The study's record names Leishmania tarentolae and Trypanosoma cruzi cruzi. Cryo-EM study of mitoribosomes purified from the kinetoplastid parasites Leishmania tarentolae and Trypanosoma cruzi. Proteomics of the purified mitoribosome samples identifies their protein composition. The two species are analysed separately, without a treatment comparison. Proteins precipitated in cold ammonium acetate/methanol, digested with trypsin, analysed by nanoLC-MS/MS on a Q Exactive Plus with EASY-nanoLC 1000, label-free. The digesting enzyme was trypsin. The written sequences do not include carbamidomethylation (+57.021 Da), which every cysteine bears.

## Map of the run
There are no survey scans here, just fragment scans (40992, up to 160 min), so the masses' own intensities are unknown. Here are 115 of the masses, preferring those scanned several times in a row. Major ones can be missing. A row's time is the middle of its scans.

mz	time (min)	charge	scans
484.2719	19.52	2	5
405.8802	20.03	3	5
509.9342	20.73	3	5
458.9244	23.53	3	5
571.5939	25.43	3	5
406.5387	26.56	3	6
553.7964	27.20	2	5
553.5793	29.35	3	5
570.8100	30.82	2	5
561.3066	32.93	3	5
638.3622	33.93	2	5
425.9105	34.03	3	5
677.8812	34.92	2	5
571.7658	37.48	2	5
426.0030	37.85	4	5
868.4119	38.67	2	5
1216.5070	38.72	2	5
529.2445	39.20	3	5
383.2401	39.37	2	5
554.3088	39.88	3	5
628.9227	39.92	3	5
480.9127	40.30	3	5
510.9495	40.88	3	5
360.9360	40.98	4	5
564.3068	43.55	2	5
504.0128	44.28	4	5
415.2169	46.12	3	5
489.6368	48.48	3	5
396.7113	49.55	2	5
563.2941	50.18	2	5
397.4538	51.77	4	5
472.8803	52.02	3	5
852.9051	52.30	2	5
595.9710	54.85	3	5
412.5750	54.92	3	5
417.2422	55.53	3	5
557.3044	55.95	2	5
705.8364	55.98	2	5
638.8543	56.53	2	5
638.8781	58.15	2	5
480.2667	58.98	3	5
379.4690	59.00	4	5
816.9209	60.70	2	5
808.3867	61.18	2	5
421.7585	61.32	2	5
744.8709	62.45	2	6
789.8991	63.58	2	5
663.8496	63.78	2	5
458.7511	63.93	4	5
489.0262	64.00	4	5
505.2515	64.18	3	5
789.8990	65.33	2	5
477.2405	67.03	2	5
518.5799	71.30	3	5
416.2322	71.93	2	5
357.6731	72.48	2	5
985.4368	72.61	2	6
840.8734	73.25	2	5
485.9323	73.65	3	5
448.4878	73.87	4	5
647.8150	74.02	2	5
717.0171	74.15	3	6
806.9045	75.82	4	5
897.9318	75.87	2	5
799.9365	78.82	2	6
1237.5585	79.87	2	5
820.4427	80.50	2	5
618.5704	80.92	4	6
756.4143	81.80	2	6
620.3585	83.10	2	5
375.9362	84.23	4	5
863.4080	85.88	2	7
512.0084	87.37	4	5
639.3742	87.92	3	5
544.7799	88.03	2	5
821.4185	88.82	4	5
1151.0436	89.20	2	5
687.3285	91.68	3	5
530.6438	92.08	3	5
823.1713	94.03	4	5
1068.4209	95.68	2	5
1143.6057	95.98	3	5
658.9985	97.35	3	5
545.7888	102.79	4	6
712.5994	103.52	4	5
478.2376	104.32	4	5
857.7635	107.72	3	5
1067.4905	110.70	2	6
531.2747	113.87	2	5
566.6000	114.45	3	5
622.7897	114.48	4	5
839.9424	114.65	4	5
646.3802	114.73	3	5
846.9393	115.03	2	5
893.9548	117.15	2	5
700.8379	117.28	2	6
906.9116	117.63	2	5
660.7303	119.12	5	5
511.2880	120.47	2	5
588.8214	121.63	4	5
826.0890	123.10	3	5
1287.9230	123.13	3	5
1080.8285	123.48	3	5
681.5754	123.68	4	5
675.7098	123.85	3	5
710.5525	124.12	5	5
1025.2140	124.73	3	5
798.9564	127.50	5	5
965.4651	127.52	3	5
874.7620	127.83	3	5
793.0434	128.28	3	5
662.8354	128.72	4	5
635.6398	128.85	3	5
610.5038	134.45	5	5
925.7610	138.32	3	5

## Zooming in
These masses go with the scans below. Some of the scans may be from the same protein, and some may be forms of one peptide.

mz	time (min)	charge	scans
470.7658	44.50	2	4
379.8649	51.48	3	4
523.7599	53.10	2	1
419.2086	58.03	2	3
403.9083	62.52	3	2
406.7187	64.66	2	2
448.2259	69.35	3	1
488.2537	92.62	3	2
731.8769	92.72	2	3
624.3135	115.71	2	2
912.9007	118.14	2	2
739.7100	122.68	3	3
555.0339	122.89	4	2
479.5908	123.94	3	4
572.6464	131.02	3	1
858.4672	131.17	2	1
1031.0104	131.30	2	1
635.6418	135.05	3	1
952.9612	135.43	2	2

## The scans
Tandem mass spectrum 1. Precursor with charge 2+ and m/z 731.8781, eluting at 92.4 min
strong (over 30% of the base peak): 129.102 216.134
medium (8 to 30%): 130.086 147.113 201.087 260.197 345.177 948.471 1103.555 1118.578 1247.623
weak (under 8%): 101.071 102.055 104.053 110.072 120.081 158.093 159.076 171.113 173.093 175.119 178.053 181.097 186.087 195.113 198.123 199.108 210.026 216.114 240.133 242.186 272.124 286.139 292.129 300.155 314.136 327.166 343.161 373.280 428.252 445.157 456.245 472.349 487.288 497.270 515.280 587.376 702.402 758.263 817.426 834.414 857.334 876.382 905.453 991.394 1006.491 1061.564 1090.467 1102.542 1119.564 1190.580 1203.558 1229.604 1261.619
Assignment: SKEGLMDDDVLLK
Match confidence: 0.99
Also possible: none in contention
From: Chromosome passenger complex (CPC) protein INCENP N terminal (LtaPh_3539500, A0A640KUY9)
Labelled peaks:
  102.055 imm. E
  104.053 imm. M
  129.102 y_1-H2O+
  130.086 y_1-NH3+
  147.113 y_1+
  171.113 internal GL
  198.123 b_2-H2O+
  199.108 b_2-NH3+
  216.134 b_2+
  242.186 y_2-H2O+
  260.197 y_2+
  300.155 internal EGL
  327.166 b_3-H2O+
  345.177 b_3+
  373.280 y_3+
  428.252 internal KEGL
  445.157 internal DDDV
  472.349 y_4+
  487.288 a_5+
  497.270 b_5-H2O+
  515.280 b_5+
  587.376 y_5+
  702.402 y_6+
  817.426 y_7+
  876.382 b_8+
  948.471 y_8+
  991.394 b_9+
  1061.564 y_9+
  1090.467 b_10+
  1118.578 y_10+
  1203.558 b_11+
  1229.604 y_11-H2O+
  1247.623 y_11+

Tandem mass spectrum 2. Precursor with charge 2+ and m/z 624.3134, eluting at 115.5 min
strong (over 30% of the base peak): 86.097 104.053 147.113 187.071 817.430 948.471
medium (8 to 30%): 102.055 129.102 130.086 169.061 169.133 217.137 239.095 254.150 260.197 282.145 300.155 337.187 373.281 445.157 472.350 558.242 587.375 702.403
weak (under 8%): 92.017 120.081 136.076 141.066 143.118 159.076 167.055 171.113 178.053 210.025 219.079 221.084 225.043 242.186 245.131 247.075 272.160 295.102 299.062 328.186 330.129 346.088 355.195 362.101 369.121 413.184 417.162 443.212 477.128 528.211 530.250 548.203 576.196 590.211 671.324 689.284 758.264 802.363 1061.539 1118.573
Relative to scan 1, the neutral mass is about 215.13 Da lighter. Shared peaks include that scan's y_2+, y_3+, y_4+, y_5+, y_6+, y_7+, y_8+ and y_10+. Moved by the same mass: that scan's b_5+ to 300.155 (b_3+ here).
Assignment: EGLMDDDVLLK
Match confidence: 0.99
Also possible: none in contention
From: Chromosome passenger complex (CPC) protein INCENP N terminal (LtaPh_3539500, A0A640KUY9)
Labelled peaks:
  86.097 imm. L/I
  102.055 a_1+
  104.053 imm. M
  129.102 y_1-H2O+
  130.086 y_1-NH3+
  143.118 internal GL-CO
  147.113 y_1+
  159.076 a_2+
  169.061 b_2-H2O+
  171.113 internal GL
  187.071 b_2+
  217.137 internal LM-CO
  219.079 internal MD-CO
  242.186 y_2-H2O+
  245.131 internal LM
  247.075 internal MD
  260.197 y_2+
  272.160 a_3+
  282.145 b_3-H2O+
  300.155 b_3+
  328.186 internal DVL
  330.129 internal DDV
  346.088 internal DDD
  362.101 internal MDD
  373.281 y_3+
  413.184 b_4-H2O+
  443.212 internal DDVL
  445.157 internal DDDV
  472.350 y_4+
  477.128 internal MDDD
  528.211 b_5-H2O+
  587.375 y_5+
  702.403 y_6+
  758.264 b_7-H2O+
  817.430 y_7+
  948.471 y_8+
  1118.573 y_10+

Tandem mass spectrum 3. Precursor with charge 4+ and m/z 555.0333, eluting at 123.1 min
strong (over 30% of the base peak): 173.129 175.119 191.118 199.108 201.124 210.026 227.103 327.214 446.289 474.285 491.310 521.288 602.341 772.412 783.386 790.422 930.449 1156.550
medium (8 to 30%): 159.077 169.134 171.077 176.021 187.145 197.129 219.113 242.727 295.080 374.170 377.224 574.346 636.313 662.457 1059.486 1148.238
Assignment: RIGFQTSLGTPEFFDMSKR
Match confidence: 0.99
Also possible: none in contention
From: Chromosome passenger complex (CPC) protein INCENP N terminal (LtaPh_3539500, A0A640KUY9)
Labelled peaks:
  159.077 internal GT
  173.129 internal SL-CO
  175.119 y_1+
  199.108 internal TP
  201.124 internal SL
  227.103 internal PE
  327.214 b_3+
  374.170 internal PEF
  446.289 a_4+
  474.285 b_4+
  521.288 y_4+
  574.346 a_5+
  602.341 b_5+
  636.313 y_5+
  772.412 b_7-H2O+
  783.386 y_6+
  790.422 b_7+
  930.449 y_7+
  1059.486 y_8+
  1156.550 y_9+

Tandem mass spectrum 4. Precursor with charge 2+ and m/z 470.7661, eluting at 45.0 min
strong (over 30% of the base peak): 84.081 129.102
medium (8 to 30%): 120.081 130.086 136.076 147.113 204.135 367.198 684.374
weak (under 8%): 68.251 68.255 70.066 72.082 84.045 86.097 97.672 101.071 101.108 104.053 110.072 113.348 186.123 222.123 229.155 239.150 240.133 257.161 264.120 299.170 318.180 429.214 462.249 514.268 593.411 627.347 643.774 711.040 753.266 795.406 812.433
Assignment: KQGLFYGK
Match confidence: 0.99
Also possible: none in contention
From: Chromosome passenger complex (CPC) protein INCENP N terminal (LtaPh_3539500, A0A640KUY9)
Labelled peaks:
  84.045 imm. Q-NH3
  84.081 imm. K-NH3
  86.097 imm. L/I
  101.071 imm. Q
  101.108 a_1+
  120.081 imm. F
  129.102 y_1-H2O+
  130.086 y_1-NH3+
  136.076 imm. Y
  147.113 y_1+
  186.123 y_2-H2O+
  204.135 y_2+
  239.150 b_2-H2O+
  240.133 b_2-NH3+
  257.161 b_2+
  299.170 internal QGL
  318.180 internal GLF
  367.198 y_3+
  462.249 precursor-NH3++
  514.268 y_4+
  627.347 y_5+
  684.374 y_6+
  795.406 y_7-NH3+
  812.433 y_7+

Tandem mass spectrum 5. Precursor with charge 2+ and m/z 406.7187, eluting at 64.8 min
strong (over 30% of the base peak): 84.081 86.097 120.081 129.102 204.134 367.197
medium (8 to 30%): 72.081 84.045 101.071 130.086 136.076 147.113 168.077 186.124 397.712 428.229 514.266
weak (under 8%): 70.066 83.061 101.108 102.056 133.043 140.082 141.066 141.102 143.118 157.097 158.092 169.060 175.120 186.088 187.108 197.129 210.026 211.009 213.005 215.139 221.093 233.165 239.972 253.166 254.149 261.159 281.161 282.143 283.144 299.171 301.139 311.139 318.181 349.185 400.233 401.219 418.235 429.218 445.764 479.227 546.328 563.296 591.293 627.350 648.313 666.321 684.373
Compared with scan 4, this peptide measures about 128.09 Da lighter. Shared peaks include that scan's y_1+, y_2+, y_3+, y_4+, y_5+ and y_6+.
Assignment: QGLFYGK
Match confidence: 0.99
Also possible: none in contention
From: Chromosome passenger complex (CPC) protein INCENP N terminal (LtaPh_3539500, A0A640KUY9)
Labelled peaks:
  84.045 imm. Q-NH3
  84.081 imm. K-NH3
  86.097 imm. L/I
  101.071 a_1+
  101.108 imm. K
  120.081 imm. F
  129.102 y_1-H2O+
  130.086 y_1-NH3+
  136.076 imm. Y
  147.113 y_1+
  158.092 a_2+
  168.077 b_2-H2O+
  169.060 b_2-NH3+
  186.088 b_2+
  186.124 y_2-H2O+
  187.108 y_2-NH3+
  204.134 y_2+
  221.093 internal YG
  233.165 internal LF-CO
  261.159 internal LF
  281.161 b_3-H2O+
  282.143 b_3-NH3+
  283.144 internal FY-CO
  299.171 b_3+
  311.139 internal FY
  318.181 internal GLF
  349.185 y_3-H2O+
  367.197 y_3+
  397.712 precursor-H2O++
  428.229 b_4-H2O+
  429.218 b_4-NH3+
  514.266 y_4+
  591.293 b_5-H2O+
  627.350 y_5+
  648.313 b_6-H2O+
  666.321 b_6+
  684.373 y_6+

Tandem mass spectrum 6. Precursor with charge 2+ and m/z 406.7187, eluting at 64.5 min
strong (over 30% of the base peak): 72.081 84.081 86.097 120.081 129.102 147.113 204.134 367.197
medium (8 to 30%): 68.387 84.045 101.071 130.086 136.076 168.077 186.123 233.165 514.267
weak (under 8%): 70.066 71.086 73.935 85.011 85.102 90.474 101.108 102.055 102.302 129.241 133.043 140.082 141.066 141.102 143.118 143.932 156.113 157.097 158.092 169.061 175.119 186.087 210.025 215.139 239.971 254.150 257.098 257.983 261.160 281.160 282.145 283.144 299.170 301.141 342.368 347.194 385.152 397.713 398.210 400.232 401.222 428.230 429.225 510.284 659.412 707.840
The same precursor as scan 5 and at about the same time. The peaks in common include scan 5's b_2+, b_3+, y_1+, y_2+, y_3+ and y_4+.
Assignment: QGLFYGK
Match confidence: 0.99
Also possible: none in contention
From: Chromosome passenger complex (CPC) protein INCENP N terminal (LtaPh_3539500, A0A640KUY9)
Labelled peaks:
  84.045 imm. Q-NH3
  84.081 imm. K-NH3
  86.097 imm. L/I
  101.071 a_1+
  101.108 imm. K
  120.081 imm. F
  129.102 y_1-H2O+
  130.086 y_1-NH3+
  136.076 imm. Y
  147.113 y_1+
  158.092 a_2+
  168.077 b_2-H2O+
  169.061 b_2-NH3+
  186.087 b_2+
  186.123 y_2-H2O+
  204.134 y_2+
  233.165 internal LF-CO
  261.160 internal LF
  281.160 b_3-H2O+
  282.145 b_3-NH3+
  299.170 b_3+
  367.197 y_3+
  397.713 precursor-H2O++
  398.210 precursor-NH3++
  428.230 b_4-H2O+
  514.267 y_4+

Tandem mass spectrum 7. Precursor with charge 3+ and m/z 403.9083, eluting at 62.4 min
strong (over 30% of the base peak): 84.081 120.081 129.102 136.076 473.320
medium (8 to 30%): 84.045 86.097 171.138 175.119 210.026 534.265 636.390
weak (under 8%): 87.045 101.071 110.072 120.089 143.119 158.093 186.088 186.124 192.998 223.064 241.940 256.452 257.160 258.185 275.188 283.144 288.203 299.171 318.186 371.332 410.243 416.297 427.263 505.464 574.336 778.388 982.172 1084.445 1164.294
Against scan 4, this peptide measures about 269.19 Da heavier. Recurring here: that scan's b_2+. Moved by the same mass: that scan's y_1+ to 416.297 (y_3+ here), y_2+ to 473.320 (y_4+ here), y_3+ to 636.390 (y_5+ here).
Assignment: KQGLFYGKLR
Match confidence: 0.99
Also possible: none in contention
From: Chromosome passenger complex (CPC) protein INCENP N terminal (LtaPh_3539500, A0A640KUY9)
Labelled peaks:
  84.045 imm. Q-NH3
  84.081 imm. K-NH3
  86.097 imm. L/I
  101.071 imm. Q
  120.081 b_2-H2O++
  136.076 imm. Y
  158.093 y_1-NH3+
  175.119 y_1+
  186.088 internal QG
  186.124 internal GK
  257.160 b_2+
  288.203 y_2+
  299.171 internal QGL
  410.243 b_4-NH3+
  416.297 y_3+
  427.263 b_4+
  473.320 y_4+
  574.336 b_5+
  636.390 y_5+

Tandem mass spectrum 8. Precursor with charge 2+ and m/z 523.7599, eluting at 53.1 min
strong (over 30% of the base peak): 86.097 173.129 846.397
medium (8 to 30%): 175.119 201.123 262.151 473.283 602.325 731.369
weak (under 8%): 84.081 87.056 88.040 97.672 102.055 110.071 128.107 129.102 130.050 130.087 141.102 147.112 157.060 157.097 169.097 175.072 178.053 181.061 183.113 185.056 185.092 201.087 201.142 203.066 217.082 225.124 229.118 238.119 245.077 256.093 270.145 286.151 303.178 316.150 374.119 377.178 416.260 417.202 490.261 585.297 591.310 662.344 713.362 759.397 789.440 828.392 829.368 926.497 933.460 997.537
Assignment: SLDEEGLQR
Match confidence: 0.99
Also possible: none in contention
From: Chromosome passenger complex (CPC) protein INCENP N terminal (LtaPh_3539500, A0A640KUY9)
Labelled peaks:
  86.097 imm. L/I
  88.040 imm. D
  102.055 imm. E
  173.129 a_2+
  175.119 y_1+
  183.113 b_2-H2O+
  201.123 b_2+
  217.082 internal DE-CO
  229.118 internal LD
  245.077 internal DE
  286.151 y_2-NH3+
  303.178 y_2+
  316.150 b_3+
  374.119 internal DEE
  416.260 y_3+
  473.283 y_4+
  585.297 y_5-NH3+
  602.325 y_5+
  713.362 y_6-H2O+
  731.369 y_6+
  828.392 y_7-H2O+
  829.368 y_7-NH3+
  846.397 y_7+

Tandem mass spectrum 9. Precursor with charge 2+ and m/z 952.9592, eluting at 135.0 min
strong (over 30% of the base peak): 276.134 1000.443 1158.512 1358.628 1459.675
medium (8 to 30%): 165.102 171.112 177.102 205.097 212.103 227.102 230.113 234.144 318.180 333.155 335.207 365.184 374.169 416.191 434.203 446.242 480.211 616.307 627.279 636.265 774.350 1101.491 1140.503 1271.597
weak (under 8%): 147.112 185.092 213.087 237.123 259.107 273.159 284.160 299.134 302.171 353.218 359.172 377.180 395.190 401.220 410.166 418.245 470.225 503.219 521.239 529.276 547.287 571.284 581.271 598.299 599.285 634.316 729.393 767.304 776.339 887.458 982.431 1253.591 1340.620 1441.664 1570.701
Assignment: IGFQTSLGTPEFFDMSK
Match confidence: 0.99
Also possible: none in contention
From: Chromosome passenger complex (CPC) protein INCENP N terminal (LtaPh_3539500, A0A640KUY9)
Labelled peaks:
  147.112 y_1+
  171.112 b_2+
  177.102 internal GF-CO
  205.097 internal GF
  212.103 internal QT-H2O
  227.102 internal PE
  230.113 internal QT
  234.144 y_2+
  276.134 internal FQ
  284.160 internal TSL-H2O
  302.171 internal TSL
  318.180 b_3+
  333.155 internal GFQ
  359.172 internal FQT-H2O
  365.184 y_3+
  374.169 internal PEF
  377.180 internal FQT
  418.245 a_4+
  434.203 internal GFQT
  446.242 b_4+
  480.211 y_4+
  521.239 internal PEFF
  529.276 b_5-H2O+
  547.287 b_5+
  616.307 b_6-H2O+
  627.279 y_5+
  634.316 b_6+
  636.265 internal PEFFD
  729.393 b_7-H2O+
  767.304 internal PEFFDM
  774.350 y_6+
  887.458 b_9-H2O+
  982.431 y_8-H2O+
  1000.443 y_8+
  1101.491 y_9+
  1140.503 y_10-H2O+
  1158.512 y_10+
  1253.591 y_11-H2O+
  1271.597 y_11+
  1340.620 y_12-H2O+
  1358.628 y_12+
  1441.664 y_13-H2O+
  1459.675 y_13+
  1570.701 y_14-NH3+

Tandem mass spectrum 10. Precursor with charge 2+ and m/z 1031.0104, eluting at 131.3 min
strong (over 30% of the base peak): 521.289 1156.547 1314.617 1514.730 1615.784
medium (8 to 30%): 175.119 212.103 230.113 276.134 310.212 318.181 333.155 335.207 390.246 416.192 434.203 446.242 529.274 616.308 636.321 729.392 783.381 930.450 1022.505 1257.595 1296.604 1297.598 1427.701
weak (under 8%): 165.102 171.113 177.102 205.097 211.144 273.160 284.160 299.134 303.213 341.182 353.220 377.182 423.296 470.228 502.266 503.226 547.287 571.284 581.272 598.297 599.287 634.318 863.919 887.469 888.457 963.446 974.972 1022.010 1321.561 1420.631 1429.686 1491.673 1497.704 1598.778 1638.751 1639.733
Compared with scan 3, this peptide measures about 156.10 Da lighter. The peaks in common include that scan's y_1+, y_4+, y_6+, y_7+ and y_9+. Shifted by that mass: scan 3's b_3+ to 171.113 (b_2+ here), b_4+ to 318.181 (b_3+ here), b_5+ to 446.242 (b_4+ here), b_7+ to 634.318 (b_6+ here).
Assignment: IGFQTSLGTPEFFDMSKR
Match confidence: 0.99
Also possible: none in contention
From: Chromosome passenger complex (CPC) protein INCENP N terminal (LtaPh_3539500, A0A640KUY9)
Labelled peaks:
  171.113 b_2+
  175.119 y_1+
  177.102 internal GF-CO
  205.097 internal GF
  212.103 internal QT-H2O
  230.113 internal QT
  276.134 internal FQ
  303.213 y_2+
  318.181 b_3+
  333.155 internal GFQ
  377.182 internal FQT
  390.246 y_3+
  434.203 internal GFQT
  446.242 b_4+
  521.289 y_4+
  529.274 b_5-H2O+
  547.287 b_5+
  616.308 b_6-H2O+
  634.318 b_6+
  729.392 b_7-H2O+
  783.381 y_6+
  887.469 b_9-H2O+
  930.450 y_7+
  1022.010 precursor-H2O++
  1022.505 precursor-NH3++
  1156.547 y_9+
  1257.595 y_10+
  1296.604 y_11-H2O+
  1297.598 y_11-NH3+
  1314.617 y_11+
  1427.701 y_12+
  1497.704 y_13-NH3+
  1514.730 y_13+
  1615.784 y_14+

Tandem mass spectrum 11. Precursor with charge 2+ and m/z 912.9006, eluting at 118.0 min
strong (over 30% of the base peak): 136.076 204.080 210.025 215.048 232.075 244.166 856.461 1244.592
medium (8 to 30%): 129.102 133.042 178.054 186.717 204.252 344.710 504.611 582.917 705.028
Assignment: ACYDACVEPDWTLPK
Match confidence: 0.90
Also possible: none in contention
From: Chromosome passenger complex (CPC) protein INCENP N terminal (LtaPh_3539500, A0A640KUY9)
Labelled peaks:
  129.102 y_1-H2O+
  133.042 imm. C(cam)
  136.076 imm. Y
  204.080 a_2+
  232.075 b_2+
  244.166 y_2+
  856.461 y_7+
  1244.592 y_10+

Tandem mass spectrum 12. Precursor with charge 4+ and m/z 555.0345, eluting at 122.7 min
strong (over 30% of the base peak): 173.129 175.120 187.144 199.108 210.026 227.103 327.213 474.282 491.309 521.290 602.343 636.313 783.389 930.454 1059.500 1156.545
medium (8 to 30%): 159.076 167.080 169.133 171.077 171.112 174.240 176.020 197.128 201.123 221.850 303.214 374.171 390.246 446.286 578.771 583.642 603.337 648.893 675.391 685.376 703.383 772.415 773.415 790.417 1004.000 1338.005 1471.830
The same precursor as scan 3 and at about the same time. The peaks in common include scan 3's b_7+, y_1+, y_4+, y_5+, y_6+, y_7+, y_8+ and y_9+.
Assignment: RIGFQTSLGTPEFFDMSKR
Match confidence: 0.99
Also possible: none in contention
From: Chromosome passenger complex (CPC) protein INCENP N terminal (LtaPh_3539500, A0A640KUY9)
Labelled peaks:
  159.076 internal GT
  171.112 internal IG
  173.129 internal SL-CO
  175.120 y_1+
  199.108 internal TP
  201.123 internal SL
  227.103 internal PE
  303.214 y_2+
  327.213 b_3+
  374.171 internal PEF
  390.246 y_3+
  446.286 a_4+
  474.282 b_4+
  521.290 y_4+
  578.771 y_9++
  602.343 b_5+
  636.313 y_5+
  675.391 a_6+
  685.376 b_6-H2O+
  703.383 b_6+
  772.415 b_7-H2O+
  783.389 y_6+
  790.417 b_7+
  930.454 y_7+
  1059.500 y_8+
  1156.545 y_9+

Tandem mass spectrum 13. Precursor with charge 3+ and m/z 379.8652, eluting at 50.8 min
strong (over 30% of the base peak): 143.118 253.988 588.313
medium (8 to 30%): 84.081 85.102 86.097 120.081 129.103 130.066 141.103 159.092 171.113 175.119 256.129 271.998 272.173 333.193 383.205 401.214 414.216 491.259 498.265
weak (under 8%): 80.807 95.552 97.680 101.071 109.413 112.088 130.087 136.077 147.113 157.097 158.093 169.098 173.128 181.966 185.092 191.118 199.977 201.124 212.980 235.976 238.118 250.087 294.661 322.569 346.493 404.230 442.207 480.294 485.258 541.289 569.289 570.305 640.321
Assignment: APERWPPER
Match confidence: 0.98
Also possible: none in contention
From: Chromosome passenger complex (CPC) protein INCENP N terminal (LtaPh_3539500, A0A640KUY9)
Labelled peaks:
  112.088 imm. R-NH3
  141.103 a_2+
  158.093 y_1-NH3+
  159.092 imm. W
  169.098 b_2+
  175.119 y_1+
  383.205 y_3-H2O+
  401.214 y_3+
  498.265 y_4+
  640.321 b_5+

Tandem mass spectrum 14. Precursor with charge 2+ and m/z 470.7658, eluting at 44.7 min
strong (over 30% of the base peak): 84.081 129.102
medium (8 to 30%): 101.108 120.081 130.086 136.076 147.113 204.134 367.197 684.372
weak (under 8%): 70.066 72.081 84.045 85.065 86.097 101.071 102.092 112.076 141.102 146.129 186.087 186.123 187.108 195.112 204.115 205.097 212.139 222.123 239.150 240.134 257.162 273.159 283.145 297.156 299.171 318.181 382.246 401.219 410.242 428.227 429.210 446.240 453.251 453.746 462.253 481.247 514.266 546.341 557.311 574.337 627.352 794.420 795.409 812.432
The same precursor as scan 4 and at about the same time. The peaks in common include that scan's b_2+, y_1+, y_2+, y_3+, y_4+, y_5+, y_6+ and y_7+.
Assignment: KQGLFYGK
Match confidence: 0.99
Also possible: none in contention
From: Chromosome passenger complex (CPC) protein INCENP N terminal (LtaPh_3539500, A0A640KUY9)
Labelled peaks:
  84.045 imm. Q-NH3
  84.081 imm. K-NH3
  86.097 imm. L/I
  101.071 imm. Q
  101.108 a_1+
  120.081 imm. F
  129.102 y_1-H2O+
  130.086 y_1-NH3+
  136.076 imm. Y
  147.113 y_1+
  186.087 internal QG
  186.123 y_2-H2O+
  187.108 y_2-NH3+
  204.134 y_2+
  239.150 b_2-H2O+
  240.134 b_2-NH3+
  257.162 b_2+
  297.156 b_3-NH3+
  299.171 internal QGL
  318.181 internal GLF
  367.197 y_3+
  410.242 b_4-NH3+
  446.240 internal QGLF
  462.253 precursor-NH3++
  481.247 internal GLFY
  514.266 y_4+
  546.341 a_5+
  557.311 b_5-NH3+
  574.337 b_5+
  627.352 y_5+
  684.372 y_6+
  794.420 b_7+
  795.409 y_7-NH3+
  812.432 y_7+

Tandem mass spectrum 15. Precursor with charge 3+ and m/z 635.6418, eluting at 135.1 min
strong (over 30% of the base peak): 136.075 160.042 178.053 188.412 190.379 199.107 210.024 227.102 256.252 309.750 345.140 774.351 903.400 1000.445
Assignment: IGFQTSLGTPEFFDMSK
Match confidence: 0.60
Also possible: none in contention
From: Chromosome passenger complex (CPC) protein INCENP N terminal (LtaPh_3539500, A0A640KUY9), if the peptide is right
Labelled peaks:
  774.351 y_6+
  903.400 y_7+
  1000.445 y_8+

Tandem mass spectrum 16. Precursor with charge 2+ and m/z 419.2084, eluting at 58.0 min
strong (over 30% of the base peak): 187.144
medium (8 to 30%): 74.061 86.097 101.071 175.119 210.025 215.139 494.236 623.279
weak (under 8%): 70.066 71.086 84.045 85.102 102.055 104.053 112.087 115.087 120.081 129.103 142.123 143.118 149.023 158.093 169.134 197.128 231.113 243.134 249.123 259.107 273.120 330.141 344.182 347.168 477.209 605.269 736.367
Assignment: TLEFGDR
Match confidence: 0.99
Also possible: none in contention
From: Chromosome passenger complex (CPC) protein INCENP N terminal (LtaPh_3539500, A0A640KUY9)
Labelled peaks:
  74.061 a_1+
  84.045 imm. E-H2O
  86.097 imm. L/I
  102.055 imm. E
  112.087 imm. R-NH3
  120.081 imm. F
  158.093 y_1-NH3+
  175.119 y_1+
  187.144 a_2+
  197.128 b_2-H2O+
  215.139 b_2+
  243.134 internal LE
  273.120 y_2-NH3+
  330.141 y_3-NH3+
  344.182 b_3+
  347.168 y_3+
  477.209 y_4-NH3+
  494.236 y_4+
  605.269 y_5-H2O+
  623.279 y_5+
  736.367 y_6+

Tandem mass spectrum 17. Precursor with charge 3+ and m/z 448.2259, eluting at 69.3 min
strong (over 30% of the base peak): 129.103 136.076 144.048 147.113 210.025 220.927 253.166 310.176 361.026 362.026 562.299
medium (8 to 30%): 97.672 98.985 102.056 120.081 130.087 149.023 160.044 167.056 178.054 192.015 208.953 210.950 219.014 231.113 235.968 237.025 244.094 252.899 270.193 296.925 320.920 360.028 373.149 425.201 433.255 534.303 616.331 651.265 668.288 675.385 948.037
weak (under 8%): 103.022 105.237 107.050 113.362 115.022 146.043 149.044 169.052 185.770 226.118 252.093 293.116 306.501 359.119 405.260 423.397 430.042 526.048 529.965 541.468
Assignment: LRYEINEDYK
Match confidence: 0.99
Also possible: none in contention
From: Chromosome passenger complex (CPC) protein INCENP N terminal (LtaPh_3539500, A0A640KUY9)
Labelled peaks:
  102.056 imm. E
  129.103 y_1-H2O+
  130.087 y_1-NH3+
  136.076 imm. Y
  147.113 y_1+
  253.166 b_2-NH3+
  270.193 b_2+
  310.176 y_2+
  359.119 internal NED
  405.260 a_3+
  425.201 y_3+
  433.255 b_3+
  534.303 a_4+
  562.299 b_4+
  651.265 y_5-NH3+
  668.288 y_5+
  675.385 b_5+

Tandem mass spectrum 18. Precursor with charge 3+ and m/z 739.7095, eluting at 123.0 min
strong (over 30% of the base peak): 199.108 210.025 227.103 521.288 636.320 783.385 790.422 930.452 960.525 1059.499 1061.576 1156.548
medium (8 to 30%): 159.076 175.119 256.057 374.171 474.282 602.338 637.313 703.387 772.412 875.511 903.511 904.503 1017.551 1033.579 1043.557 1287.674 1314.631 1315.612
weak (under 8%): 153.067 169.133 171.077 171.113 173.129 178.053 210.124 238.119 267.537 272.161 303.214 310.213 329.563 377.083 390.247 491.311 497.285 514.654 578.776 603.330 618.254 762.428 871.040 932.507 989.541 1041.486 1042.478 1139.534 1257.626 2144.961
The same neutral mass as scan 12, at another charge and at about the same time. Recurring here: scan 12's y_3+, y_4+, y_5+, y_6+, y_7+, y_8+, y_9+ and y_9++.
Assignment: RIGFQTSLGTPEFFDMSKR
Match confidence: 0.99
Also possible: none in contention
From: Chromosome passenger complex (CPC) protein INCENP N terminal (LtaPh_3539500, A0A640KUY9)
Labelled peaks:
  159.076 internal GT
  171.113 internal IG
  175.119 y_1+
  199.108 internal TP
  227.103 internal PE
  272.161 internal LGT
  303.214 y_2+
  374.171 internal PEF
  390.247 y_3+
  474.282 b_4+
  521.288 y_4+
  578.776 y_9++
  602.338 b_5+
  636.320 y_5+
  703.387 b_6+
  762.428 a_7+
  772.412 b_7-H2O+
  783.385 y_6+
  790.422 b_7+
  875.511 a_8+
  903.511 b_8+
  930.452 y_7+
  960.525 b_9+
  1033.579 a_10+
  1041.486 y_8-H2O+
  1042.478 y_8-NH3+
  1043.557 b_10-H2O+
  1059.499 y_8+
  1061.576 b_10+
  1139.534 y_9-NH3+
  1156.548 y_9+
  1287.674 b_12+
  1314.631 y_11+

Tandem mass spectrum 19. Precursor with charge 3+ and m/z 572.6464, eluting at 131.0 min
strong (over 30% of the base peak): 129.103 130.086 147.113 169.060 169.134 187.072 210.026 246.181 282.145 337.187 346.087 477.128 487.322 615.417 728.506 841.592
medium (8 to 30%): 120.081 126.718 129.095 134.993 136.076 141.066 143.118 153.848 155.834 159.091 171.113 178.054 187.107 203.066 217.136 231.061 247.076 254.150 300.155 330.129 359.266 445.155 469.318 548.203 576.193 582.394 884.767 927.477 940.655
Relative to scan 2, the neutral mass is about 468.31 Da heavier. Recurring here: scan 2's b_2+, b_3+ and y_1+. Moved by the same mass: that scan's y_2+ to 728.506 (y_6+ here), y_3+ to 841.592 (y_7+ here), y_4+ to 940.655 (y_8+ here).
Assignment: EGLMDDDVLLKQIVK
Match confidence: 0.99
Also possible: none in contention
From: Chromosome passenger complex (CPC) protein INCENP N terminal (LtaPh_3539500, A0A640KUY9)
Labelled peaks:
  129.103 y_1-H2O+
  130.086 y_1-NH3+
  143.118 internal GL-CO
  147.113 y_1+
  169.060 b_2-H2O+
  171.113 internal GL
  187.072 b_2+
  203.066 internal DD-CO
  231.061 internal DD
  246.181 y_2+
  247.076 internal MD
  282.145 b_3-H2O+
  300.155 b_3+
  330.129 internal DDV
  346.087 internal DDD
  359.266 y_3+
  445.155 internal DDDV
  477.128 internal MDDD
  487.322 y_4+
  615.417 y_5+
  728.506 y_6+
  841.592 y_7+
  940.655 y_8+

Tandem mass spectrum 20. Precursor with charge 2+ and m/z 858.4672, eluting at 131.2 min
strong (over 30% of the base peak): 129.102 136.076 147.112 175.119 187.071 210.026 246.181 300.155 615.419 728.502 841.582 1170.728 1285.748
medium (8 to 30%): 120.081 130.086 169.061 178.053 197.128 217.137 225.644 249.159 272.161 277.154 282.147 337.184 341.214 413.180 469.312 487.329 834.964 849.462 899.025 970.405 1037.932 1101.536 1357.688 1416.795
Same neutral mass as scan 19, in a different charge state and at about the same time. Recurring here: scan 19's b_2+, b_3+, y_1+, y_2+, y_4+, y_5+, y_6+ and y_7+.
Assignment: EGLMDDDVLLKQIVK
Match confidence: 0.99
Also possible: none in contention
From: Chromosome passenger complex (CPC) protein INCENP N terminal (LtaPh_3539500, A0A640KUY9)
Labelled peaks:
  129.102 y_1-H2O+
  130.086 y_1-NH3+
  147.112 y_1+
  169.061 b_2-H2O+
  187.071 b_2+
  246.181 y_2+
  272.161 a_3+
  282.147 b_3-H2O+
  300.155 b_3+
  413.180 b_4-H2O+
  469.312 y_4-H2O+
  487.329 y_4+
  615.419 y_5+
  728.502 y_6+
  841.582 y_7+
  849.462 precursor-H2O++
  970.405 b_9-H2O+
  1170.728 y_10+
  1285.748 y_11+
  1357.688 b_12+
  1416.795 y_12+

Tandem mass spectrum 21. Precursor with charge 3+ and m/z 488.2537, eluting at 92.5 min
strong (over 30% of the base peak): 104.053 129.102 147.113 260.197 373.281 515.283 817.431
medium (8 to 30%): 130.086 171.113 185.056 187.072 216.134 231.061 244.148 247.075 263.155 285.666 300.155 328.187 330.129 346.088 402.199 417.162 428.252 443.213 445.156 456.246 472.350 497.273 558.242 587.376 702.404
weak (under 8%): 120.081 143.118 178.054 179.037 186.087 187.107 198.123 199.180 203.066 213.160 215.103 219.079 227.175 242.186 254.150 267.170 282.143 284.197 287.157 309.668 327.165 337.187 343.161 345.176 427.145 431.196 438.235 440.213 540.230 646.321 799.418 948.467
The same neutral mass as scan 1, in a different charge state and at about the same time. The peaks in common include scan 1's y_1+, y_2+, y_3+, y_4+, y_5+, y_6+, y_7+ and y_8+.
Assignment: SKEGLMDDDVLLK
Match confidence: 0.99
Also possible: none in contention
From: Chromosome passenger complex (CPC) protein INCENP N terminal (LtaPh_3539500, A0A640KUY9)
Labelled peaks:
  104.053 imm. M
  129.102 y_1-H2O+
  130.086 y_1-NH3+
  143.118 internal GL-CO
  147.113 y_1+
  171.113 internal GL
  187.072 internal EG
  187.107 internal DV-CO
  198.123 b_2-H2O+
  199.180 internal LL-CO
  203.066 internal DD-CO
  213.160 internal VL
  215.103 internal DV
  216.134 b_2+
  219.079 internal MD-CO
  227.175 internal LL
  231.061 internal DD
  242.186 y_2-H2O+
  247.075 internal MD
  260.197 y_2+
  282.143 internal EGL-H2O
  300.155 internal EGL
  327.165 b_3-H2O+
  328.187 internal DVL
  330.129 internal DDV
  345.176 b_3+
  346.088 internal DDD
  373.281 y_3+
  402.199 b_4+
  428.252 internal KEGL
  431.196 internal EGLM
  443.213 internal DDVL
  445.156 internal DDDV
  472.350 y_4+
  497.273 b_5-H2O+
  515.283 b_5+
  587.376 y_5+
  646.321 b_6+
  702.404 y_6+
  799.418 y_7-H2O+
  817.431 y_7+
  948.467 y_8+

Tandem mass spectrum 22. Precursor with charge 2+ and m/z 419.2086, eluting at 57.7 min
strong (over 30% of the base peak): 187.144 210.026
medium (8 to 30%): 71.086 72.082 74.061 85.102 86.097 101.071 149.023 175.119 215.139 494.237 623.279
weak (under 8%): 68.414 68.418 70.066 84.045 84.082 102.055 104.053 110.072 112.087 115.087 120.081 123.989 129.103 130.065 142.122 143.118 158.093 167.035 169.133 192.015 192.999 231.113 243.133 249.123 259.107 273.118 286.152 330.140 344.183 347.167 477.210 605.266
Same precursor as scan 16 and at about the same time. Shared peaks include scan 16's b_2+, b_3+, y_1+, y_3+, y_4+ and y_5+.
Assignment: TLEFGDR
Match confidence: 0.98
Also possible: none in contention
From: Chromosome passenger complex (CPC) protein INCENP N terminal (LtaPh_3539500, A0A640KUY9)
Labelled peaks:
  74.061 a_1+
  84.045 imm. E-H2O
  86.097 imm. L/I
  102.055 imm. E
  112.087 imm. R-NH3
  120.081 imm. F
  158.093 y_1-NH3+
  175.119 y_1+
  187.144 a_2+
  215.139 b_2+
  243.133 internal LE
  273.118 y_2-NH3+
  330.140 y_3-NH3+
  344.183 b_3+
  347.167 y_3+
  477.210 y_4-NH3+
  494.237 y_4+
  605.266 y_5-H2O+
  623.279 y_5+

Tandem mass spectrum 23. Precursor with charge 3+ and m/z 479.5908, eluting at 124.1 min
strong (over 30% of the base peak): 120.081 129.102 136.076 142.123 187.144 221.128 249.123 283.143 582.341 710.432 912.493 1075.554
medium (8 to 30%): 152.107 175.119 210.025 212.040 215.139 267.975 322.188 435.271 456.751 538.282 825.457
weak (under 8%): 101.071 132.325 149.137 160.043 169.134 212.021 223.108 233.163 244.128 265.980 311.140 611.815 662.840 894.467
Assignment: ITFYSDKFLFR
Match confidence: 0.99
Also possible: none in contention
From: Chromosome passenger complex (CPC) protein INCENP N terminal (LtaPh_3539500, A0A640KUY9)
Labelled peaks:
  120.081 imm. F
  136.076 imm. Y
  175.119 y_1+
  187.144 a_2+
  215.139 b_2+
  221.128 internal TF-CO
  244.128 internal DK
  249.123 internal TF
  283.143 internal FY-CO
  311.140 internal FY
  322.188 y_2+
  435.271 y_3+
  456.751 y_7++
  538.282 y_8++
  582.341 y_4+
  611.815 y_9++
  710.432 y_5+
  825.457 y_6+
  912.493 y_7+
  1075.554 y_8+

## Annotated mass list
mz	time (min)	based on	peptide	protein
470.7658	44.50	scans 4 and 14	KQGLFYGK	Chromosome passenger complex (CPC) protein INCENP N terminal (A0A640KUY9)
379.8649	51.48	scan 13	APERWPPER	Chromosome passenger complex (CPC) protein INCENP N terminal (A0A640KUY9)
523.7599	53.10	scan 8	SLDEEGLQR	Chromosome passenger complex (CPC) protein INCENP N terminal (A0A640KUY9)
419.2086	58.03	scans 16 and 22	TLEFGDR	Chromosome passenger complex (CPC) protein INCENP N terminal (A0A640KUY9)
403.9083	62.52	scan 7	KQGLFYGKLR	Chromosome passenger complex (CPC) protein INCENP N terminal (A0A640KUY9)
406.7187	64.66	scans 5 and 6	QGLFYGK	Chromosome passenger complex (CPC) protein INCENP N terminal (A0A640KUY9)
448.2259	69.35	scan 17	LRYEINEDYK	Chromosome passenger complex (CPC) protein INCENP N terminal (A0A640KUY9)
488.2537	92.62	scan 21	SKEGLMDDDVLLK	Chromosome passenger complex (CPC) protein INCENP N terminal (A0A640KUY9)
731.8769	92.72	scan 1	SKEGLMDDDVLLK	Chromosome passenger complex (CPC) protein INCENP N terminal (A0A640KUY9)
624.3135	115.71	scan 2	EGLMDDDVLLK	Chromosome passenger complex (CPC) protein INCENP N terminal (A0A640KUY9)
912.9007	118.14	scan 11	ACYDACVEPDWTLPK	Chromosome passenger complex (CPC) protein INCENP N terminal (A0A640KUY9)
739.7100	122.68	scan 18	RIGFQTSLGTPEFFDMSKR	Chromosome passenger complex (CPC) protein INCENP N terminal (A0A640KUY9)
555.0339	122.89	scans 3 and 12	RIGFQTSLGTPEFFDMSKR	Chromosome passenger complex (CPC) protein INCENP N terminal (A0A640KUY9)
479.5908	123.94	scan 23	ITFYSDKFLFR	Chromosome passenger complex (CPC) protein INCENP N terminal (A0A640KUY9)
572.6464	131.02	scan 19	EGLMDDDVLLKQIVK	Chromosome passenger complex (CPC) protein INCENP N terminal (A0A640KUY9)
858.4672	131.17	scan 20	EGLMDDDVLLKQIVK	Chromosome passenger complex (CPC) protein INCENP N terminal (A0A640KUY9)
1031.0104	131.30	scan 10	IGFQTSLGTPEFFDMSKR	Chromosome passenger complex (CPC) protein INCENP N terminal (A0A640KUY9)
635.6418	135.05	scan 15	IGFQTSLGTPEFFDMSK (uncertain)	Chromosome passenger complex (CPC) protein INCENP N terminal (A0A640KUY9), if the peptide is right
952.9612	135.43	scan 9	IGFQTSLGTPEFFDMSK	Chromosome passenger complex (CPC) protein INCENP N terminal (A0A640KUY9)

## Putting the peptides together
- Scans 1, 2, 3, 4, 5, 6, 7, 8, 9, 10, 11, 12, 13, 14, 16, 17, 18, 19, 20, 21, 22 and 23: 15 peptides of Chromosome passenger complex (CPC) protein INCENP N terminal (LtaPh_3539500, A0A640KUY9). These scans cover residues 139-155, 160-166, 187-195, 236-264, 280-288, 311-325, 340-349 and 355-365 of its 604 residues. Scan 15 may belong here too.